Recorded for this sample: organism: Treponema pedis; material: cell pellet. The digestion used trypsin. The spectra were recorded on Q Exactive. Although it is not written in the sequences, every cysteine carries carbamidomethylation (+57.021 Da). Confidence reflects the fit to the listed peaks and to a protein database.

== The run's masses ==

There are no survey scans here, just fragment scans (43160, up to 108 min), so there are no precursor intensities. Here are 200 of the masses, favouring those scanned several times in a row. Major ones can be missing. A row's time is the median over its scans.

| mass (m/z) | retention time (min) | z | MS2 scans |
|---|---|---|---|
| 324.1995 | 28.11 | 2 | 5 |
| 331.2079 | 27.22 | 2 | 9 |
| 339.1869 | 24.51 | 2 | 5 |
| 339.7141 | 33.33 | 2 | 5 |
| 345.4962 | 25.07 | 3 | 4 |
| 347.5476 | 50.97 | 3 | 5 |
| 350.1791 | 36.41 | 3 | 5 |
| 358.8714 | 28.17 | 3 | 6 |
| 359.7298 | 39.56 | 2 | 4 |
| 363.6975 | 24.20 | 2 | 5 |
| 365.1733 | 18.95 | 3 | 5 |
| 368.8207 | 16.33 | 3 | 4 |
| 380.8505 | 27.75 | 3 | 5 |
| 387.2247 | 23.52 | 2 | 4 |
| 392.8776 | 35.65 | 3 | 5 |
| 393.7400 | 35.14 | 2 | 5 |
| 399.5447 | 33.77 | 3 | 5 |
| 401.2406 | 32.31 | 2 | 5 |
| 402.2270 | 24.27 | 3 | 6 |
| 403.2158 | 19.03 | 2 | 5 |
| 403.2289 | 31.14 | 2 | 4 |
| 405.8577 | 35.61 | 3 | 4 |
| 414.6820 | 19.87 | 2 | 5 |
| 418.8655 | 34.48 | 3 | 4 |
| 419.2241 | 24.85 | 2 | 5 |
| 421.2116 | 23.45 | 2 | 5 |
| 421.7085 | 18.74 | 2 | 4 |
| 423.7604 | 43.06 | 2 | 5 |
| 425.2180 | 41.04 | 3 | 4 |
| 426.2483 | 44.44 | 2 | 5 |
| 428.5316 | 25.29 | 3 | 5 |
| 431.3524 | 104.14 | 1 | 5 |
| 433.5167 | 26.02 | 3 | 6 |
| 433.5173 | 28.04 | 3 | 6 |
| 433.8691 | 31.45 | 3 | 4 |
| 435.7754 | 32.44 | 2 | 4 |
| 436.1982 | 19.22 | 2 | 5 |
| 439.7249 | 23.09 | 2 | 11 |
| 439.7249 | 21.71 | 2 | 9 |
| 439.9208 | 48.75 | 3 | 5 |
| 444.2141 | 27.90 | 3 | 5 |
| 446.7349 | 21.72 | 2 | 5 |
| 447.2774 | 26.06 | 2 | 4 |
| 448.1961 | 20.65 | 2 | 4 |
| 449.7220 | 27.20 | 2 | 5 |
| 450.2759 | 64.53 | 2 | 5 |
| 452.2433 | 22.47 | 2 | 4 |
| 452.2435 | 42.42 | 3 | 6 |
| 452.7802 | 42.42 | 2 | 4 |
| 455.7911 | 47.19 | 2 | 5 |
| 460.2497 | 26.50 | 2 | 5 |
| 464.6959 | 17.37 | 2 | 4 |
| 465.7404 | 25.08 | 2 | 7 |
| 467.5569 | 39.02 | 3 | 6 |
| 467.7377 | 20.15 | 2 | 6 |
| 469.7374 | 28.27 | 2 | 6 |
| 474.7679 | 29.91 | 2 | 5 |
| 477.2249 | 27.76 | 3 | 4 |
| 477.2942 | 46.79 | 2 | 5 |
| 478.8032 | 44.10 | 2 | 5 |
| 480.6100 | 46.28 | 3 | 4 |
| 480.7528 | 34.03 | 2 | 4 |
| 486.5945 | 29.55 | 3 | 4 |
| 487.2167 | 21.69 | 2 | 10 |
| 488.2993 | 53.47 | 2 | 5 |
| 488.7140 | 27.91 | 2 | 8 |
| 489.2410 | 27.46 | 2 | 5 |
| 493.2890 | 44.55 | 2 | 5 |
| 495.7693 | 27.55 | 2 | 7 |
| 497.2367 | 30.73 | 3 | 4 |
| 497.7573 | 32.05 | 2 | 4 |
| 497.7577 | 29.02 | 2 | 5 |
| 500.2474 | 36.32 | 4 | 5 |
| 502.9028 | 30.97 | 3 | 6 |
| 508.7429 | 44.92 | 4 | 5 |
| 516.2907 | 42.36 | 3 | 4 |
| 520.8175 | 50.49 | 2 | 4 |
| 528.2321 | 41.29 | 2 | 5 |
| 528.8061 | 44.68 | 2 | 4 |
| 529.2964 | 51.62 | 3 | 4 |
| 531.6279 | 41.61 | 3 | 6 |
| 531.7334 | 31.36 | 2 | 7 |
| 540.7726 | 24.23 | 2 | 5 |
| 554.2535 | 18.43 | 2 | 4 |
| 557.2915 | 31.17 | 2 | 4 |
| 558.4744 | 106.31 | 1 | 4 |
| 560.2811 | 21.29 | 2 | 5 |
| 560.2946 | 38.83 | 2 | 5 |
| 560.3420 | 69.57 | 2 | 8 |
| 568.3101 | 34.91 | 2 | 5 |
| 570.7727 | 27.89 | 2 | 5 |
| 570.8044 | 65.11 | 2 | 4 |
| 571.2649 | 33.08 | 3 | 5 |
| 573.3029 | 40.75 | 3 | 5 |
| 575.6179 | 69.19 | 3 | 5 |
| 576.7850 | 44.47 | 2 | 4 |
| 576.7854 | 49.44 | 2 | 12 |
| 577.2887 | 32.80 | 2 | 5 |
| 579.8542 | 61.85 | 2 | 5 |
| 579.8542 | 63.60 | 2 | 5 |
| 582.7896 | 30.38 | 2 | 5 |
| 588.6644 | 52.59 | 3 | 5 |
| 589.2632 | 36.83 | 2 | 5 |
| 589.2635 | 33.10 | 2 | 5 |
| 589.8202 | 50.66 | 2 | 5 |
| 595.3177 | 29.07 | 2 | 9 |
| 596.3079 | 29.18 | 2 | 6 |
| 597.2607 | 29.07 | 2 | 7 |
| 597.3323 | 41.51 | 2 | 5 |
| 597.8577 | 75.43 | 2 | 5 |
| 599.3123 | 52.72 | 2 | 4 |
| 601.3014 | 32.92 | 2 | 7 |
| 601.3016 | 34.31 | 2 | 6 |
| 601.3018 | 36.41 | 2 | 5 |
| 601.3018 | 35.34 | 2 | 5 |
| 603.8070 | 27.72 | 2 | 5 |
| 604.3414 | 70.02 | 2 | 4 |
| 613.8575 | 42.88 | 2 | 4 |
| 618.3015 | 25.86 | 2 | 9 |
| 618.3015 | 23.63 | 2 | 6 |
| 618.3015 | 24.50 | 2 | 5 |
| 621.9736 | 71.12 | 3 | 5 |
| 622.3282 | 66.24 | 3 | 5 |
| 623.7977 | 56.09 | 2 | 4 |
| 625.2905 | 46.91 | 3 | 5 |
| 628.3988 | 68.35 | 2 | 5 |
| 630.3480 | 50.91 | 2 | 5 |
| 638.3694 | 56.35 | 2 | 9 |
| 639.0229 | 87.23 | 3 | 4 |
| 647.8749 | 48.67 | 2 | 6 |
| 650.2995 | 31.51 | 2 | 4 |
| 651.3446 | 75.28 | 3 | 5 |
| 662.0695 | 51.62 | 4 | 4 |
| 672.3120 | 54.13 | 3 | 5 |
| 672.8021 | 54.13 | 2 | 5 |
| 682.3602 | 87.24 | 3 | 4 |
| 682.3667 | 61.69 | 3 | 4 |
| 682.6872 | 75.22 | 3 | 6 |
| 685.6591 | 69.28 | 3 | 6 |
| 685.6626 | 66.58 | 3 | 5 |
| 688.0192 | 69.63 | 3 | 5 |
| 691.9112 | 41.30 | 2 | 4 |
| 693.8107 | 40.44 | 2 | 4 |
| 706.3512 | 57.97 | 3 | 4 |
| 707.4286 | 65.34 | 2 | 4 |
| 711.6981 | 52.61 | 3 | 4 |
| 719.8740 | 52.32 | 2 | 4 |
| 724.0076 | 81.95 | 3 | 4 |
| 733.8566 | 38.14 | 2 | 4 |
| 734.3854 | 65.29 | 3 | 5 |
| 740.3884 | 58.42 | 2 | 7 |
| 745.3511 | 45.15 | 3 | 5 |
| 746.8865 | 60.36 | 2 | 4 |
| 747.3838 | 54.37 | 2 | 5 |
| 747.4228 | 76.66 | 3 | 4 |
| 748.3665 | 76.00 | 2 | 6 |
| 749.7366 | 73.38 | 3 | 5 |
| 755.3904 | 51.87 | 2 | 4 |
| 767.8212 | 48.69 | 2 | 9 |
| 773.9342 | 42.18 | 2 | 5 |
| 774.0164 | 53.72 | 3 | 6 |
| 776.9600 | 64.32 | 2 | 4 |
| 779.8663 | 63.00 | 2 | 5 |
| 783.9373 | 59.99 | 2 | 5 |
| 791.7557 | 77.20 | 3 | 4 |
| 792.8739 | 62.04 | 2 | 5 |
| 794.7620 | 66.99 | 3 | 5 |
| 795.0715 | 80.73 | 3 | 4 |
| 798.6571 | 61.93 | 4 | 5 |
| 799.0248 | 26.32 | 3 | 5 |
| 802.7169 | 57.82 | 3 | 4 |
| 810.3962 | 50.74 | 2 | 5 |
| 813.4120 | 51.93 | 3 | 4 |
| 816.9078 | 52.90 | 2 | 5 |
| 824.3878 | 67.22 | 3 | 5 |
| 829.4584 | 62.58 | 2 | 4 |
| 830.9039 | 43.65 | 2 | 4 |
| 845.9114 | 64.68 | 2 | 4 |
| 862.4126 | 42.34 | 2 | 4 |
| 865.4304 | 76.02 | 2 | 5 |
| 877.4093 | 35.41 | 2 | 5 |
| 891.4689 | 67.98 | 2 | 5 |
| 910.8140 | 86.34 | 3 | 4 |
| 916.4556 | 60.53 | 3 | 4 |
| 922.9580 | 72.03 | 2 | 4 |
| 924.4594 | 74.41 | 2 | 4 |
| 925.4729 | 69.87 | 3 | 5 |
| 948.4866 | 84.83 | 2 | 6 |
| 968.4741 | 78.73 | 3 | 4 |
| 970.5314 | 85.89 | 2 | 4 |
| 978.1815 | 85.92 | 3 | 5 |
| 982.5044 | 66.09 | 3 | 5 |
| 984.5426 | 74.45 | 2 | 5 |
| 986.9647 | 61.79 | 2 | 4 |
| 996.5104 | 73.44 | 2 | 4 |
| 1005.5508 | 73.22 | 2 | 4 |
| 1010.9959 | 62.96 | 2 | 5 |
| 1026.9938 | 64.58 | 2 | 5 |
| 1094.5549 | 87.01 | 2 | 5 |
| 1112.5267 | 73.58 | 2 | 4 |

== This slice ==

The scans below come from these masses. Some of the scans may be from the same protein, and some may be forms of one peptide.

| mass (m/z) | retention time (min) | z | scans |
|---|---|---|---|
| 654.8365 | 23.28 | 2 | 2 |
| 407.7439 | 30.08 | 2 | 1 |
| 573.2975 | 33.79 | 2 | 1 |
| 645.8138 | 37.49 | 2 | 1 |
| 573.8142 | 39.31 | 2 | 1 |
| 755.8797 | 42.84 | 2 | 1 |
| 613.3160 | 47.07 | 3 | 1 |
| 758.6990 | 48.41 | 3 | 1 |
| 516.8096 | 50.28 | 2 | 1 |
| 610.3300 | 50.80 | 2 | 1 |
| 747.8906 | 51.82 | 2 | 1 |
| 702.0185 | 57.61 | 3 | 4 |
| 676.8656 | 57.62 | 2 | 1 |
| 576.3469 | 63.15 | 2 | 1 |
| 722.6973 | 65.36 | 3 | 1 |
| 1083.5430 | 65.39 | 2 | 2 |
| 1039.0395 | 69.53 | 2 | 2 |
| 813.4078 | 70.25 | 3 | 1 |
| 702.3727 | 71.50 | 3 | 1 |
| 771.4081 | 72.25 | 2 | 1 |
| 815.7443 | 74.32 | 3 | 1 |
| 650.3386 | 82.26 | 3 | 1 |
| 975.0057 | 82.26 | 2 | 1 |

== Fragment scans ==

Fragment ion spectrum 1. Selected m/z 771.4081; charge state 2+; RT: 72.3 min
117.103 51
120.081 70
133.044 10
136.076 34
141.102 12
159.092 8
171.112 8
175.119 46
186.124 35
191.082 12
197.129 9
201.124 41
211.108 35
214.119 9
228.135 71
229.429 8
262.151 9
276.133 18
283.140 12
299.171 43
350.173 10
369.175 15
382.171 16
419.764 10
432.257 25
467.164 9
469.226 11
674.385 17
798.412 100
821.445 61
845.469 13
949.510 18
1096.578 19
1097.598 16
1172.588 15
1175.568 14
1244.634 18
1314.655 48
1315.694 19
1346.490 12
Top candidate: VQAFFQFLEGISR (confidence 99%)
Source protein: Methyl-accepting chemotaxis protein (TPE_0963, S6A899, Treponema pedis)
Labelled peaks:
120.08  imm(F)
171.11  int(GI)
175.12  y1
201.12  int(IS)
211.11  b2-NH3
228.14  b2
262.15  y2
276.13  int(FQ)
299.17  b3
432.26  y4
674.39  y6
821.45  y7
949.51  y8
1096.58  y9

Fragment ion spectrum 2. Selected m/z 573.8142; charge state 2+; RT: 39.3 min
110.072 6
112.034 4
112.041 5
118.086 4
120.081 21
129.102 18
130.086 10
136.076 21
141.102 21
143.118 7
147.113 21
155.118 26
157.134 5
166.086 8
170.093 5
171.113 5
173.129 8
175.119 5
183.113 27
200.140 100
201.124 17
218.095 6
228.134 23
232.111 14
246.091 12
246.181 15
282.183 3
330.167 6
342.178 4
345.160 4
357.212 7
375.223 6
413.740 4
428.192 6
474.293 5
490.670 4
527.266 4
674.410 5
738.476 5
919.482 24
Top candidate: NINMVTVEVK (confidence 99%)
Source protein: Methyl-accepting chemotaxis protein (TPE_0963, S6A899, Treponema pedis)
Labelled peaks:
129.10  y1-H2O
130.09  y1-NH3
147.11  y1
173.13  int(VT-CO)
183.11  int(VT-H2O)
200.14  a2
201.12  int(VT)
218.10  int(NM-CO)
228.13  b2
246.09  int(NM)
246.18  y2
330.17  int(TVE)
342.18  b3
345.16  int(NMV)
357.21  y3-H2O
375.22  y3
474.29  y4
674.41  y6

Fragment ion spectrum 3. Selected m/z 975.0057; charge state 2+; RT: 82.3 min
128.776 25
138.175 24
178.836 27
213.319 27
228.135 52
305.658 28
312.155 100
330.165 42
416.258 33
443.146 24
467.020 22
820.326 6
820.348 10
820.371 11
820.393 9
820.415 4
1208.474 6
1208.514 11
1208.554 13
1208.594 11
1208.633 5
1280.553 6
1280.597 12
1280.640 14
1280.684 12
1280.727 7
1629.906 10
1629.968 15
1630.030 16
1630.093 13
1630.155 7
Top candidate: DTLLNLAQFLSSDDLAGR (confidence 60%)
Source protein: Flagellar motor protein MotB (motB, S5ZKM7, Treponema pedis), if the peptide is right
Labelled peaks:
312.16  b3-H2O
330.17  b3
416.26  y4
820.37  y8
1208.59  y11

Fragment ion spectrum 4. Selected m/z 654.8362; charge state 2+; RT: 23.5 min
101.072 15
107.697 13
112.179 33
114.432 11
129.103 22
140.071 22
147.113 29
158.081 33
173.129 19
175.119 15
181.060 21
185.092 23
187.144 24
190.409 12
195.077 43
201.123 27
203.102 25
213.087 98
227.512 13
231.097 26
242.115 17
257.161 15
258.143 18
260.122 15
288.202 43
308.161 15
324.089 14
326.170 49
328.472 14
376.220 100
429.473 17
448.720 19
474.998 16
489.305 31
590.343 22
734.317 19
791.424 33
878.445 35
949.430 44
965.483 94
Top candidate: ETLSSSNTITQK (confidence 65%) / ETISSSNTITQK (confidence 30%)
Mass alone cannot separate the I and L versions.
Source protein: Methyl-accepting chemotaxis protein (TPE_0963, S6A899, Treponema pedis)
Labelled peaks under the best match:
101.07  imm(Q)
129.10  y1-H2O
147.11  y1
173.13  int(LS-CO)
201.12  int(LS)
203.10  a2
213.09  b2-H2O
231.10  b2
257.16  y2-H2O
258.14  y2-NH3
326.17  b3-H2O
376.22  y3
489.31  y4
590.34  y5
791.42  y7
878.45  y8
965.48  y9

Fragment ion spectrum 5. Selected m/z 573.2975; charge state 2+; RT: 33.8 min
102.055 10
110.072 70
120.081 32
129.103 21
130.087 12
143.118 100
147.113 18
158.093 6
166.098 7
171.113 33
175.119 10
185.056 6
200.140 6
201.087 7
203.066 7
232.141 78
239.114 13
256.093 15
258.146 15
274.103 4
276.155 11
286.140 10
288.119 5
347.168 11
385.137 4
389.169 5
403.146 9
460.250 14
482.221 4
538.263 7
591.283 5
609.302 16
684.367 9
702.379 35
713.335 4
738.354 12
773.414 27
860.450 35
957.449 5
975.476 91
Top candidate: AVDSAEIIDGR (confidence 99%)
Source protein: Methyl-accepting chemotaxis protein (TPE_0963, S6A899, Treponema pedis)
Labelled peaks:
102.06  imm(E)
143.12  a2
158.09  y1-NH3
171.11  b2
175.12  y1
185.06  int(DS-H2O)
201.09  int(AE)
203.07  int(DS)
232.14  y2
256.09  int(DSA-H2O)
258.15  a3
274.10  int(DSA)
286.14  b3
288.12  int(SAE)
347.17  y3
403.15  int(DSAE)
460.25  y4
684.37  y6-H2O
702.38  y6
773.41  y7
860.45  y8
975.48  y9

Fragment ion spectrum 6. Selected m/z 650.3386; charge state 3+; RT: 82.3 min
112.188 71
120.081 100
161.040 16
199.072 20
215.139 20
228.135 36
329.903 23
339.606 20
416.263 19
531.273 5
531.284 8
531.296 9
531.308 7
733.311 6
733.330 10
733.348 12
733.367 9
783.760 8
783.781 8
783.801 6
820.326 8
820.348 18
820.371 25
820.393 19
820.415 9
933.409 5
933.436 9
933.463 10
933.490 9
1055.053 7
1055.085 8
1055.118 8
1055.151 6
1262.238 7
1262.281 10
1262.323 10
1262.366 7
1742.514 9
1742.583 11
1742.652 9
Top candidate: DTLLNLAQFLSSDDLAGR (confidence 90%)
Source protein: Flagellar motor protein MotB (motB, S5ZKM7, Treponema pedis)
Labelled peaks:
120.08  imm(F)
199.07  b2-H2O
416.26  y4
531.28  y5
733.35  y7
820.37  y8
933.46  y9

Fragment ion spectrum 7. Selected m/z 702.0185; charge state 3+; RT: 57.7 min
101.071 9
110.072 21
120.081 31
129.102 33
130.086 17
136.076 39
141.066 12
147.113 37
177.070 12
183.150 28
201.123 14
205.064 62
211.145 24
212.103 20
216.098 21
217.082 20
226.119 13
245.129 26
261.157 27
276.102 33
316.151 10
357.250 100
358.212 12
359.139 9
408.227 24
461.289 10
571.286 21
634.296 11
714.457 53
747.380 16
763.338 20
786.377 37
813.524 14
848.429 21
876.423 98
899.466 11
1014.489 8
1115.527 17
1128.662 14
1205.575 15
Top candidate: LPLHGNDEITDLSQYFNK (confidence 99%)
Source protein: Methyl-accepting chemotaxis protein (TPE_0963, S6A899, Treponema pedis)
Labelled peaks:
101.07  imm(Q)
110.07  imm(H)
120.08  imm(F)
129.10  y1-H2O
130.09  y1-NH3
136.08  imm(Y)
147.11  y1
183.15  a2
201.12  int(LS)
211.15  b2
216.10  int(SQ)
217.08  int(TD)
261.16  y2
316.15  int(DLS)
408.23  y3
461.29  b4
571.29  y4
634.30  int(PLHGND)
747.38  b7
786.38  y6
848.43  a8
876.42  b8
899.47  y7
1014.49  y8
1115.53  y9
1205.58  b11
Apparently also in the isolation window: M[+15.9949]GATDVVPFIPIK (2+, m/z 702.39): b2 205.06, b3 276.10, y3 357.25, y6 714.46, y7 813.52, y10 1128.66

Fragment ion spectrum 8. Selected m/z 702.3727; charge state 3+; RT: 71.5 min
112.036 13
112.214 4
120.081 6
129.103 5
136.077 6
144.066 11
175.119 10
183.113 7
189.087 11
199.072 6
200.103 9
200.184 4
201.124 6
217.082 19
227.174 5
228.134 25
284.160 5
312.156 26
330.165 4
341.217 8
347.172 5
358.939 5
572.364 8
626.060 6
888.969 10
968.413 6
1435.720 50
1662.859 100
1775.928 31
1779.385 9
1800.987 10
Top candidate: DTLLNLAQFLSSDDLAGRR (confidence 90%)
Source protein: Flagellar motor protein MotB (motB, S5ZKM7, Treponema pedis)
Labelled peaks:
120.08  imm(F)
175.12  y1
183.11  int(LS-H2O)
189.09  a2
199.07  b2-H2O
200.10  int(AQ)
201.12  int(LS)
217.08  b2
227.17  int(LL)
228.13  int(LN)
312.16  b3-H2O
330.17  b3
341.22  int(LLN)
347.17  int(AQF)
572.36  y5
1435.72  y13
1662.86  y15
1775.93  y16

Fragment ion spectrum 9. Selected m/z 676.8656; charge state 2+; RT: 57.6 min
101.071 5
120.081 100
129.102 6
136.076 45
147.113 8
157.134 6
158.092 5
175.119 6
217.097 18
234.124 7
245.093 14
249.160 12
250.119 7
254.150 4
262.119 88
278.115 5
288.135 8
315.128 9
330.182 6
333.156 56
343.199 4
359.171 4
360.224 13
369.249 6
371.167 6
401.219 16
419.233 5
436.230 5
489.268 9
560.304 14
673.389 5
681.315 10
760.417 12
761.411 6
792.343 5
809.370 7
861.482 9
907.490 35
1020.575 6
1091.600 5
Top candidate: FNAIFSLAENVK (confidence 98%)
Source protein: Methyl-accepting chemotaxis protein (TPE_0963, S6A899, Treponema pedis)
Labelled peaks:
120.08  imm(F)
129.10  y1-H2O
147.11  y1
234.12  a2
245.09  b2-NH3
262.12  b2
315.13  int(AEN)
333.16  b3
343.20  y3-NH3
360.22  y3
419.23  int(AIFS)
489.27  y4
560.30  y5
673.39  y6
760.42  y7
907.49  y8
1020.58  y9

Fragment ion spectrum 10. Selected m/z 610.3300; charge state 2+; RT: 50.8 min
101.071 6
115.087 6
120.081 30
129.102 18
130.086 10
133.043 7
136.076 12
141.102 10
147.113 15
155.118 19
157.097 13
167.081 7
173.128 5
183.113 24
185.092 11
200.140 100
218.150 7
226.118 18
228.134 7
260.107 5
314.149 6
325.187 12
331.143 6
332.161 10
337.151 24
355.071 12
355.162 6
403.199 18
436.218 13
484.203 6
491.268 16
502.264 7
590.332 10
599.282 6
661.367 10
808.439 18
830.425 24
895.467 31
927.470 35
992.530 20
Top candidate: NLPSFAVCLAK (confidence 99%)
Source protein: Methyl-accepting chemotaxis protein (TPE_0963, S6A899, Treponema pedis)
Labelled peaks:
120.08  imm(F)
129.10  y1-H2O
130.09  y1-NH3
133.04  imm(C(cam))
147.11  y1
157.10  int(PS-CO)
167.08  int(PS-H2O)
185.09  int(PS)
200.14  a2
218.15  y2
228.13  b2
260.11  int(VC)
314.15  int(PSF-H2O)
325.19  b3
331.14  int(AVC)
332.16  int(PSF)
403.20  int(PSFA)
491.27  y4
502.26  int(PSFAV)
590.33  y5
661.37  y6
808.44  y7
895.47  y8
992.53  y9

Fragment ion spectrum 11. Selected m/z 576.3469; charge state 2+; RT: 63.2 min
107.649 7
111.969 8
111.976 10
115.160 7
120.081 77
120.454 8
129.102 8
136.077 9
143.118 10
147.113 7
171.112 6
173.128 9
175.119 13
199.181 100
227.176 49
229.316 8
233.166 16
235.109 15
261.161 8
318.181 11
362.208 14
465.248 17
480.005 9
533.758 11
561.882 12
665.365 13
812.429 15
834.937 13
Top candidate: ILLFTVFNGK (confidence 99%)
Source protein: Aldose 1-epimerase (galM, S6A0Y7, Treponema pedis)
Labelled peaks:
120.08  imm(F)
129.10  y1-H2O
147.11  y1
199.18  a2
227.18  b2
233.17  int(LF-CO)
261.16  int(LF)
318.18  y3
362.21  int(LFT)
465.25  y4
665.37  y6
812.43  y7

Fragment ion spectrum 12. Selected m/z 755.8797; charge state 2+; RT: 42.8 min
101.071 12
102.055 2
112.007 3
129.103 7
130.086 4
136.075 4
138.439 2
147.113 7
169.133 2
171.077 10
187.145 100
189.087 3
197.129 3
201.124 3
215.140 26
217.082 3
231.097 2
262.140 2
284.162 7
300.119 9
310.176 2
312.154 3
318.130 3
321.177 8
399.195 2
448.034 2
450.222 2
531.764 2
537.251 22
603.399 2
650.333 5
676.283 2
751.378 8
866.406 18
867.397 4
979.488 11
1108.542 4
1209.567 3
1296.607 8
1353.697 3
Top candidate: TLSTEIDTLSESSK (confidence 99%)
Source protein: Methyl-accepting chemotaxis protein (TPE_0963, S6A899, Treponema pedis)
Labelled peaks:
102.06  imm(E)
129.10  y1-H2O
130.09  y1-NH3
147.11  y1
171.08  int(ST-H2O)
187.15  a2
189.09  int(ST)
197.13  b2-H2O
201.12  int(LS)
215.14  b2
217.08  int(DT)
231.10  int(TE)
284.16  b3-H2O
300.12  int(STE-H2O)
318.13  int(STE)
321.18  y3
450.22  y4
537.25  y5
650.33  y6
751.38  y7
866.41  y8
979.49  y9
1108.54  y10
1209.57  y11
1296.61  y12

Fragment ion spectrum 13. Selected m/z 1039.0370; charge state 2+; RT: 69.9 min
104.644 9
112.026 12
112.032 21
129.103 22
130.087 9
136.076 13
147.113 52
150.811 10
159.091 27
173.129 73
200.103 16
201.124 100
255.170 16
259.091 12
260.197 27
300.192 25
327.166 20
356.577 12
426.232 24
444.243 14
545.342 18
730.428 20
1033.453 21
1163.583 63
Top candidate: SLVSGVEELGGGFDNAWVIK (confidence 90%)
Source protein: Aldose 1-epimerase (galM, S6A0Y7, Treponema pedis)
Labelled peaks:
129.10  y1-H2O
130.09  y1-NH3
147.11  y1
159.09  imm(W)
173.13  a2
201.12  b2
259.09  int(EE)
260.20  y2
300.19  b3
426.23  b5-H2O
444.24  b5
545.34  y4
730.43  y6
1163.58  y11

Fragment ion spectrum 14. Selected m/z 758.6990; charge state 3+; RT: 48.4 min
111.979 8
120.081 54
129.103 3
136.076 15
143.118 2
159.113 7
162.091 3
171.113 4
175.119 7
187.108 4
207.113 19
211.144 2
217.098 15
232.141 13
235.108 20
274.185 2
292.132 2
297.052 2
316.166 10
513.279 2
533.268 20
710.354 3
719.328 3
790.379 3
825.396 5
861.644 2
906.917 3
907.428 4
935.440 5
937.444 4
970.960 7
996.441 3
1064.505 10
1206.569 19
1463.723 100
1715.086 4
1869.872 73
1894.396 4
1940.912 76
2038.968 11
Top candidate: FSVAGYADTRPIFSNDTAEGR (confidence 99%)
Source protein: Flagellar motor protein MotB (motB, S5ZKM7, Treponema pedis)
Labelled peaks:
120.08  imm(F)
136.08  imm(Y)
143.12  int(VA-CO)
159.11  int(SV-CO)
171.11  int(VA)
175.12  y1
187.11  int(SV)
207.11  a2
211.14  int(PI)
217.10  b2-H2O
232.14  y2
235.11  b2
316.17  b3-H2O
533.27  y5
825.40  y15 2+
935.44  y17 2+
970.96  y18 2+
996.44  y9
1206.57  y11
1463.72  y13
1869.87  y17
1940.91  y18

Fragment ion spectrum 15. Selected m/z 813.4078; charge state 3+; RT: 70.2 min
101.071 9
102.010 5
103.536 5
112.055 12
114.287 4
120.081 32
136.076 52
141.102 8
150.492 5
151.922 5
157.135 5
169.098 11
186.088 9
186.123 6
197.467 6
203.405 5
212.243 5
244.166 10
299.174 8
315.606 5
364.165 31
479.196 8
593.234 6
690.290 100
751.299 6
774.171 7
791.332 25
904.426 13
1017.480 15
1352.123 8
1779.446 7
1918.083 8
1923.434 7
Top candidate: IANAEFSLGNIQYLLTPNDCGK (confidence 90%)
Source protein: Aldose 1-epimerase (galM, S6A0Y7, Treponema pedis)
Labelled peaks:
101.07  imm(Q)
120.08  imm(F)
136.08  imm(Y)
157.14  a2
186.09  int(AN)
186.12  y2-H2O
299.17  b3
364.17  y3
479.20  y4
593.23  y5
690.29  y6
791.33  y7
904.43  y8
1017.48  b10

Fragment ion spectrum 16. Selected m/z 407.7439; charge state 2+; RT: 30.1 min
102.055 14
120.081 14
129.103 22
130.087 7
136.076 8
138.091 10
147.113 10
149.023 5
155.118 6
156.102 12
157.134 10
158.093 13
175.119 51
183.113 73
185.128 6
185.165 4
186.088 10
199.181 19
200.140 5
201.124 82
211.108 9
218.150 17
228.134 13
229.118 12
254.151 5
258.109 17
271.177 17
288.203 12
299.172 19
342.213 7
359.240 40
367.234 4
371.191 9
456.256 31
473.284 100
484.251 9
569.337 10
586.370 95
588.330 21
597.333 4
Top candidate: EVLNAIR (confidence 90%)
Source protein: Methyl-accepting chemotaxis protein (TPE_0963, S6A899, Treponema pedis)
Labelled peaks:
102.06  a1
157.13  int(AI-CO)
158.09  y1-NH3
175.12  y1
185.13  int(AI)
186.09  int(NA)
200.14  int(LN-CO)
201.12  a2
211.11  b2-H2O
228.13  int(LN)
229.12  b2
271.18  y2-NH3
288.20  y2
299.17  int(LNA)
342.21  y3-NH3
359.24  y3
456.26  y4-NH3
473.28  y4
569.34  y5-NH3
586.37  y5

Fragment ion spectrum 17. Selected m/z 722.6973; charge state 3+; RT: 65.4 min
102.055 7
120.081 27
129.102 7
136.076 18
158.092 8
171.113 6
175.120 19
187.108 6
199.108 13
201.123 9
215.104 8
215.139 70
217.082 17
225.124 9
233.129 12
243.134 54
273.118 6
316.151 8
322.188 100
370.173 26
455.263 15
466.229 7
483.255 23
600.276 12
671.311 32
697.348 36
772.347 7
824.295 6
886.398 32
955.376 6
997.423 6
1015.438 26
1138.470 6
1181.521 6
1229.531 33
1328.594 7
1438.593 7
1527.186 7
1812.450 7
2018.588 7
Top candidate: ELIPTGNLVDVENTAYDFR (confidence 99%)
Source protein: Aldose 1-epimerase (galM, S6A0Y7, Treponema pedis)
Labelled peaks:
102.06  a1
120.08  imm(F)
136.08  imm(Y)
158.09  y1-NH3
171.11  int(PT-CO)
175.12  y1
199.11  int(PT)
215.14  a2
225.12  b2-H2O
243.13  b2
273.12  int(TGN)
322.19  y2
370.17  int(PTGN)
483.26  int(PTGNL)
600.28  y4
671.31  y5
772.35  y6
886.40  y7
997.42  y8-H2O
1015.44  y8
1229.53  y10
1328.59  y11

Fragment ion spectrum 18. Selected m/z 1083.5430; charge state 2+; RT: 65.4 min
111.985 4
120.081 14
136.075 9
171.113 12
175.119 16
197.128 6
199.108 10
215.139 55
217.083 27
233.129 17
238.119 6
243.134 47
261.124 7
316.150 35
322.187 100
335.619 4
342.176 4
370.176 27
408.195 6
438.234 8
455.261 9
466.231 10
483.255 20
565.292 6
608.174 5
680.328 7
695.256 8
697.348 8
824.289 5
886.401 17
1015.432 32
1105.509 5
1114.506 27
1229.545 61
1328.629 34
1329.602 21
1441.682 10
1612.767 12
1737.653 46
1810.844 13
The same neutral mass as scan 17, in a different charge state and at about the same time. Recurring here: scan 17's b2, y1, y2, y7, y8 and y10.
Top candidate: ELIPTGNLVDVENTAYDFR (confidence 99%)
Source protein: Aldose 1-epimerase (galM, S6A0Y7, Treponema pedis)
Labelled peaks:
120.08  imm(F)
136.08  imm(Y)
171.11  int(PT-CO)
175.12  y1
199.11  int(PT)
215.14  a2
243.13  b2
322.19  y2
483.26  int(PTGNL)
886.40  y7
1015.43  y8
1114.51  y9
1229.55  y10
1328.63  y11
1441.68  y12
1612.77  y14
1810.84  y16

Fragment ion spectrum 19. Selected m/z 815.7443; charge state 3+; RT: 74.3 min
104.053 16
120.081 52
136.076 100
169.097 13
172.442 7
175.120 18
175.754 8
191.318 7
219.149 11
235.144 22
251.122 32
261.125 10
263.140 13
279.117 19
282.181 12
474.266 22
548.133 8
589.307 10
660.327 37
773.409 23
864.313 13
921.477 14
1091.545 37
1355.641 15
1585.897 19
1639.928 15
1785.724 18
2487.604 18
Top candidate: VYSSQPALIMYTGNFLADELGR (confidence 90%)
Source protein: Aldose 1-epimerase (galM, S6A0Y7, Treponema pedis)
Labelled peaks:
104.05  imm(M)
120.08  imm(F)
136.08  imm(Y)
169.10  int(PA)
175.12  y1
235.14  a2
263.14  b2
282.18  int(PAL)
474.27  y4
660.33  y6
773.41  y7
1091.55  y10
1355.64  y12

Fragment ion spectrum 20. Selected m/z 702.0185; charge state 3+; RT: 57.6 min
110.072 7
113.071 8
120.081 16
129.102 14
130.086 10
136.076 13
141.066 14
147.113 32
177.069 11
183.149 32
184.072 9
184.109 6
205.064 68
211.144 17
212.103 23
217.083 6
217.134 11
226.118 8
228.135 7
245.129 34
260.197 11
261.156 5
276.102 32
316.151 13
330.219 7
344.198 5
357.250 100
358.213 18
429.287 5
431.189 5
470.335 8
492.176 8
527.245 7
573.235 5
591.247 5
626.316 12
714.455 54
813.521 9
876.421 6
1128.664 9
The same precursor as scan 7 and at about the same time. The peaks in common include scan 7's b2, b8, y1 and y2.
Top candidate: LPLHGNDEITDLSQYFNK (confidence 60%)
Source protein: Methyl-accepting chemotaxis protein (TPE_0963, S6A899, Treponema pedis), if the peptide is right
Labelled peaks:
110.07  imm(H)
120.08  imm(F)
129.10  y1-H2O
130.09  y1-NH3
136.08  imm(Y)
147.11  y1
183.15  a2
211.14  b2
261.16  y2
316.15  int(DLS)
876.42  b8
Apparently also in the isolation window: M[+15.9949]GATDVVPFIPIK (2+, m/z 702.39): b2 205.06, y2 260.20, b3 276.10, y3 357.25, y4 470.34, b5 492.18, b6 591.25, y6 714.46, y7 813.52, y10 1128.66

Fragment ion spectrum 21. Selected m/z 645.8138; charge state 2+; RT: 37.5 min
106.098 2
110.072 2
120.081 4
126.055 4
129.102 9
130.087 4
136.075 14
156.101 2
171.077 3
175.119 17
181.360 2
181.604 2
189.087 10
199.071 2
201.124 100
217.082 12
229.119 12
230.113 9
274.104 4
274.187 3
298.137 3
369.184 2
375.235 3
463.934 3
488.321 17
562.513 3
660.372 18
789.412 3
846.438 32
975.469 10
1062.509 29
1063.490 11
Top candidate: DISEGEGDLTVR (confidence 99%)
Source protein: Methyl-accepting chemotaxis protein (TPE_0963, S6A899, Treponema pedis)
Labelled peaks:
175.12  y1
189.09  int(SE-CO)
199.07  int(SE-H2O)
201.12  a2
217.08  int(SE)
229.12  b2
274.10  int(SEG)
274.19  y2
298.14  b3-H2O
375.24  y3
488.32  y4
660.37  y6
789.41  y7
846.44  y8
975.47  y9
1062.51  y10

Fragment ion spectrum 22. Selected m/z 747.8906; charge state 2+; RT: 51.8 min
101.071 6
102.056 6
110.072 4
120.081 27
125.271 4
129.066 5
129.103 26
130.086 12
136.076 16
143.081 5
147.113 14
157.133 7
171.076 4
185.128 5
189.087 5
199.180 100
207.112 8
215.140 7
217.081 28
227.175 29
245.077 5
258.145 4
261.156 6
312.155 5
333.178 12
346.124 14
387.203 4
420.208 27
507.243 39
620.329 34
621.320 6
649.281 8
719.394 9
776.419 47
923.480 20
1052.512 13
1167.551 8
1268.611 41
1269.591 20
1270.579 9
Top candidate: IITDEFGVLSSGEK (confidence 99%)
Source protein: Aldose 1-epimerase (galM, S6A0Y7, Treponema pedis)
Labelled peaks:
102.06  imm(E)
120.08  imm(F)
129.10  y1-H2O
130.09  y1-NH3
147.11  y1
189.09  int(TD-CO)
199.18  a2
215.14  int(IT)
217.08  int(TD)
227.18  b2
245.08  int(DE)
258.15  y2-H2O
333.18  y3
346.12  int(TDE)
420.21  y4
507.24  y5
620.33  y6
719.39  y7
776.42  y8
923.48  y9
1052.51  y10
1167.55  y11
1268.61  y12

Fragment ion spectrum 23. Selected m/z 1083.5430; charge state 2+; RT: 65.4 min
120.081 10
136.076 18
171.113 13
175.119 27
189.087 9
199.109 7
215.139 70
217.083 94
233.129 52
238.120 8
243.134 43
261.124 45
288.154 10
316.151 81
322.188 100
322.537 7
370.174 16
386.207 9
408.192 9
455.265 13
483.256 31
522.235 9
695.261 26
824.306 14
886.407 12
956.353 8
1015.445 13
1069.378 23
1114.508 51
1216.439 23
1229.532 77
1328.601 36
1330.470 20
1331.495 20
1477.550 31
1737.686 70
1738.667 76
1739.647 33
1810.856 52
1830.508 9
The same precursor as scan 18 and at about the same time. Shared peaks include scan 18's y1, y2, y7, y8, y9, y10, y11 and y16.
Top candidate: ELIPTGNLVDVENTAYDFR (confidence 99%)
Source protein: Aldose 1-epimerase (galM, S6A0Y7, Treponema pedis)
Labelled peaks:
120.08  imm(F)
136.08  imm(Y)
175.12  y1
215.14  a2
243.13  b2
322.19  y2
370.17  int(PTGN)
483.26  int(PTGNL)
886.41  y7
1015.45  y8
1114.51  y9
1229.53  y10
1328.60  y11
1810.86  y16

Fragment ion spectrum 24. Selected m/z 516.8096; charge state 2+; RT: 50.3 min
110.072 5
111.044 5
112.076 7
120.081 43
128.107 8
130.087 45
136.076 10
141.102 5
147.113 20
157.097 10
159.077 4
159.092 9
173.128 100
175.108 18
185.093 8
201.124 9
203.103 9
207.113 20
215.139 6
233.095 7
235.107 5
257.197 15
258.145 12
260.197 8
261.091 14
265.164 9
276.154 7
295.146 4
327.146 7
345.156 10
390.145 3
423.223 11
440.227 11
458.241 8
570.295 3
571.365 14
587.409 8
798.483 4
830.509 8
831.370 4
Top candidate: TTGWTLIIK (confidence 98%)
Source protein: Methyl-accepting chemotaxis protein (TPE_0963, S6A899, Treponema pedis)
Labelled peaks:
130.09  y1-NH3
147.11  y1
159.09  imm(W)
175.11  a2
185.09  b2-H2O
203.10  b2
260.20  y2
327.15  int(TGW-H2O)
345.16  int(TGW)
458.24  int(GWTL)
587.41  y5
830.51  y7

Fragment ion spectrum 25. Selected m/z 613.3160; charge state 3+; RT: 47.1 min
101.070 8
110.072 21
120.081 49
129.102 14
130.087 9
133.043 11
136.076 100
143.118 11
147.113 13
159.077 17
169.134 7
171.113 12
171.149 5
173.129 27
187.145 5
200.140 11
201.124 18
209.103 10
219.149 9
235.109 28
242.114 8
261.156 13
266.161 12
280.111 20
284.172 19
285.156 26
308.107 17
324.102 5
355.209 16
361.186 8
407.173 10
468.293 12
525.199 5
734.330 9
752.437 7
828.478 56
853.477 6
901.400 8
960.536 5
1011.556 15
Top candidate: TGYCFVVGTTGNILAHK (confidence 99%)
Source protein: Methyl-accepting chemotaxis protein (TPE_0963, S6A899, Treponema pedis)
Labelled peaks:
110.07  imm(H)
120.08  imm(F)
129.10  y1-H2O
130.09  y1-NH3
133.04  imm(C(cam))
136.08  imm(Y)
147.11  y1
159.08  b2
209.10  int(AH)
266.16  y2-H2O
280.11  int(CF-CO)
284.17  y2
285.16  int(GNI)
308.11  int(CF)
324.10  int(YC)
355.21  y3
407.17  int(CFV)
468.29  y4
752.44  y7
1011.56  y10

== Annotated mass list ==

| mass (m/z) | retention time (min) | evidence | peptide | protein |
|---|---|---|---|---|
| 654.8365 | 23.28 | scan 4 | ETLSSSNTITQK (I or L uncertain) | Methyl-accepting chemotaxis protein (S6A899) |
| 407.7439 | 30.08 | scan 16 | EVLNAIR | Methyl-accepting chemotaxis protein (S6A899) |
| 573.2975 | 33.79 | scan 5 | AVDSAEIIDGR | Methyl-accepting chemotaxis protein (S6A899) |
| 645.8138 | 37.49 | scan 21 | DISEGEGDLTVR | Methyl-accepting chemotaxis protein (S6A899) |
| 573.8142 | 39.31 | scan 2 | NINMVTVEVK | Methyl-accepting chemotaxis protein (S6A899) |
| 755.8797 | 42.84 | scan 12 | TLSTEIDTLSESSK | Methyl-accepting chemotaxis protein (S6A899) |
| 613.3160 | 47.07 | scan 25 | TGYCFVVGTTGNILAHK | Methyl-accepting chemotaxis protein (S6A899) |
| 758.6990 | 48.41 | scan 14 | FSVAGYADTRPIFSNDTAEGR | motB |
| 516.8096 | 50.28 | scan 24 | TTGWTLIIK | Methyl-accepting chemotaxis protein (S6A899) |
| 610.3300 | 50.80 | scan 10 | NLPSFAVCLAK | Methyl-accepting chemotaxis protein (S6A899) |
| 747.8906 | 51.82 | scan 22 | IITDEFGVLSSGEK | galM |
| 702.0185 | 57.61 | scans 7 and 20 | LPLHGNDEITDLSQYFNK | Methyl-accepting chemotaxis protein (S6A899) |
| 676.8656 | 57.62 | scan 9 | FNAIFSLAENVK | Methyl-accepting chemotaxis protein (S6A899) |
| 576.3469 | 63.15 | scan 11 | ILLFTVFNGK | galM |
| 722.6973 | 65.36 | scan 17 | ELIPTGNLVDVENTAYDFR | galM |
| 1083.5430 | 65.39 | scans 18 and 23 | ELIPTGNLVDVENTAYDFR | galM |
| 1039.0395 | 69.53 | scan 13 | SLVSGVEELGGGFDNAWVIK | galM |
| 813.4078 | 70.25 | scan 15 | IANAEFSLGNIQYLLTPNDCGK | galM |
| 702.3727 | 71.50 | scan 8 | DTLLNLAQFLSSDDLAGRR | motB |
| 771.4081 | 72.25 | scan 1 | VQAFFQFLEGISR | Methyl-accepting chemotaxis protein (S6A899) |
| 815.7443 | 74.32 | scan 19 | VYSSQPALIMYTGNFLADELGR | galM |
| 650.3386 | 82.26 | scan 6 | DTLLNLAQFLSSDDLAGR | motB |
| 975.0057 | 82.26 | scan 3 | DTLLNLAQFLSSDDLAGR (uncertain) | motB, if the peptide is right |

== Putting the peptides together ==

- Scans 1, 2, 4, 5, 7, 9, 10, 12, 16, 21, 24 and 25: 12 peptides of Methyl-accepting chemotaxis protein (TPE_0963, S6A899, Treponema pedis). These scans cover residues 50-73, 191-207, 265-273, 325-354, 480-491, 561-574, 580-591, 610-626 and 766-776 of its 829 residues. Scan 20 may belong here too.
- Scans 6, 8 and 14: 3 peptides of Flagellar motor protein MotB (motB, S5ZKM7, Treponema pedis). These scans cover residues 139-157 and 202-222 of its 238 residues. Scan 3 may belong here too.
- Scans 11, 13, 15, 17, 18, 19, 22 and 23: 6 peptides of Aldose 1-epimerase (galM, S6A0Y7, Treponema pedis). These scans cover residues 23-46, 101-122, 237-255, 259-278 and 302-323 of its 371 residues.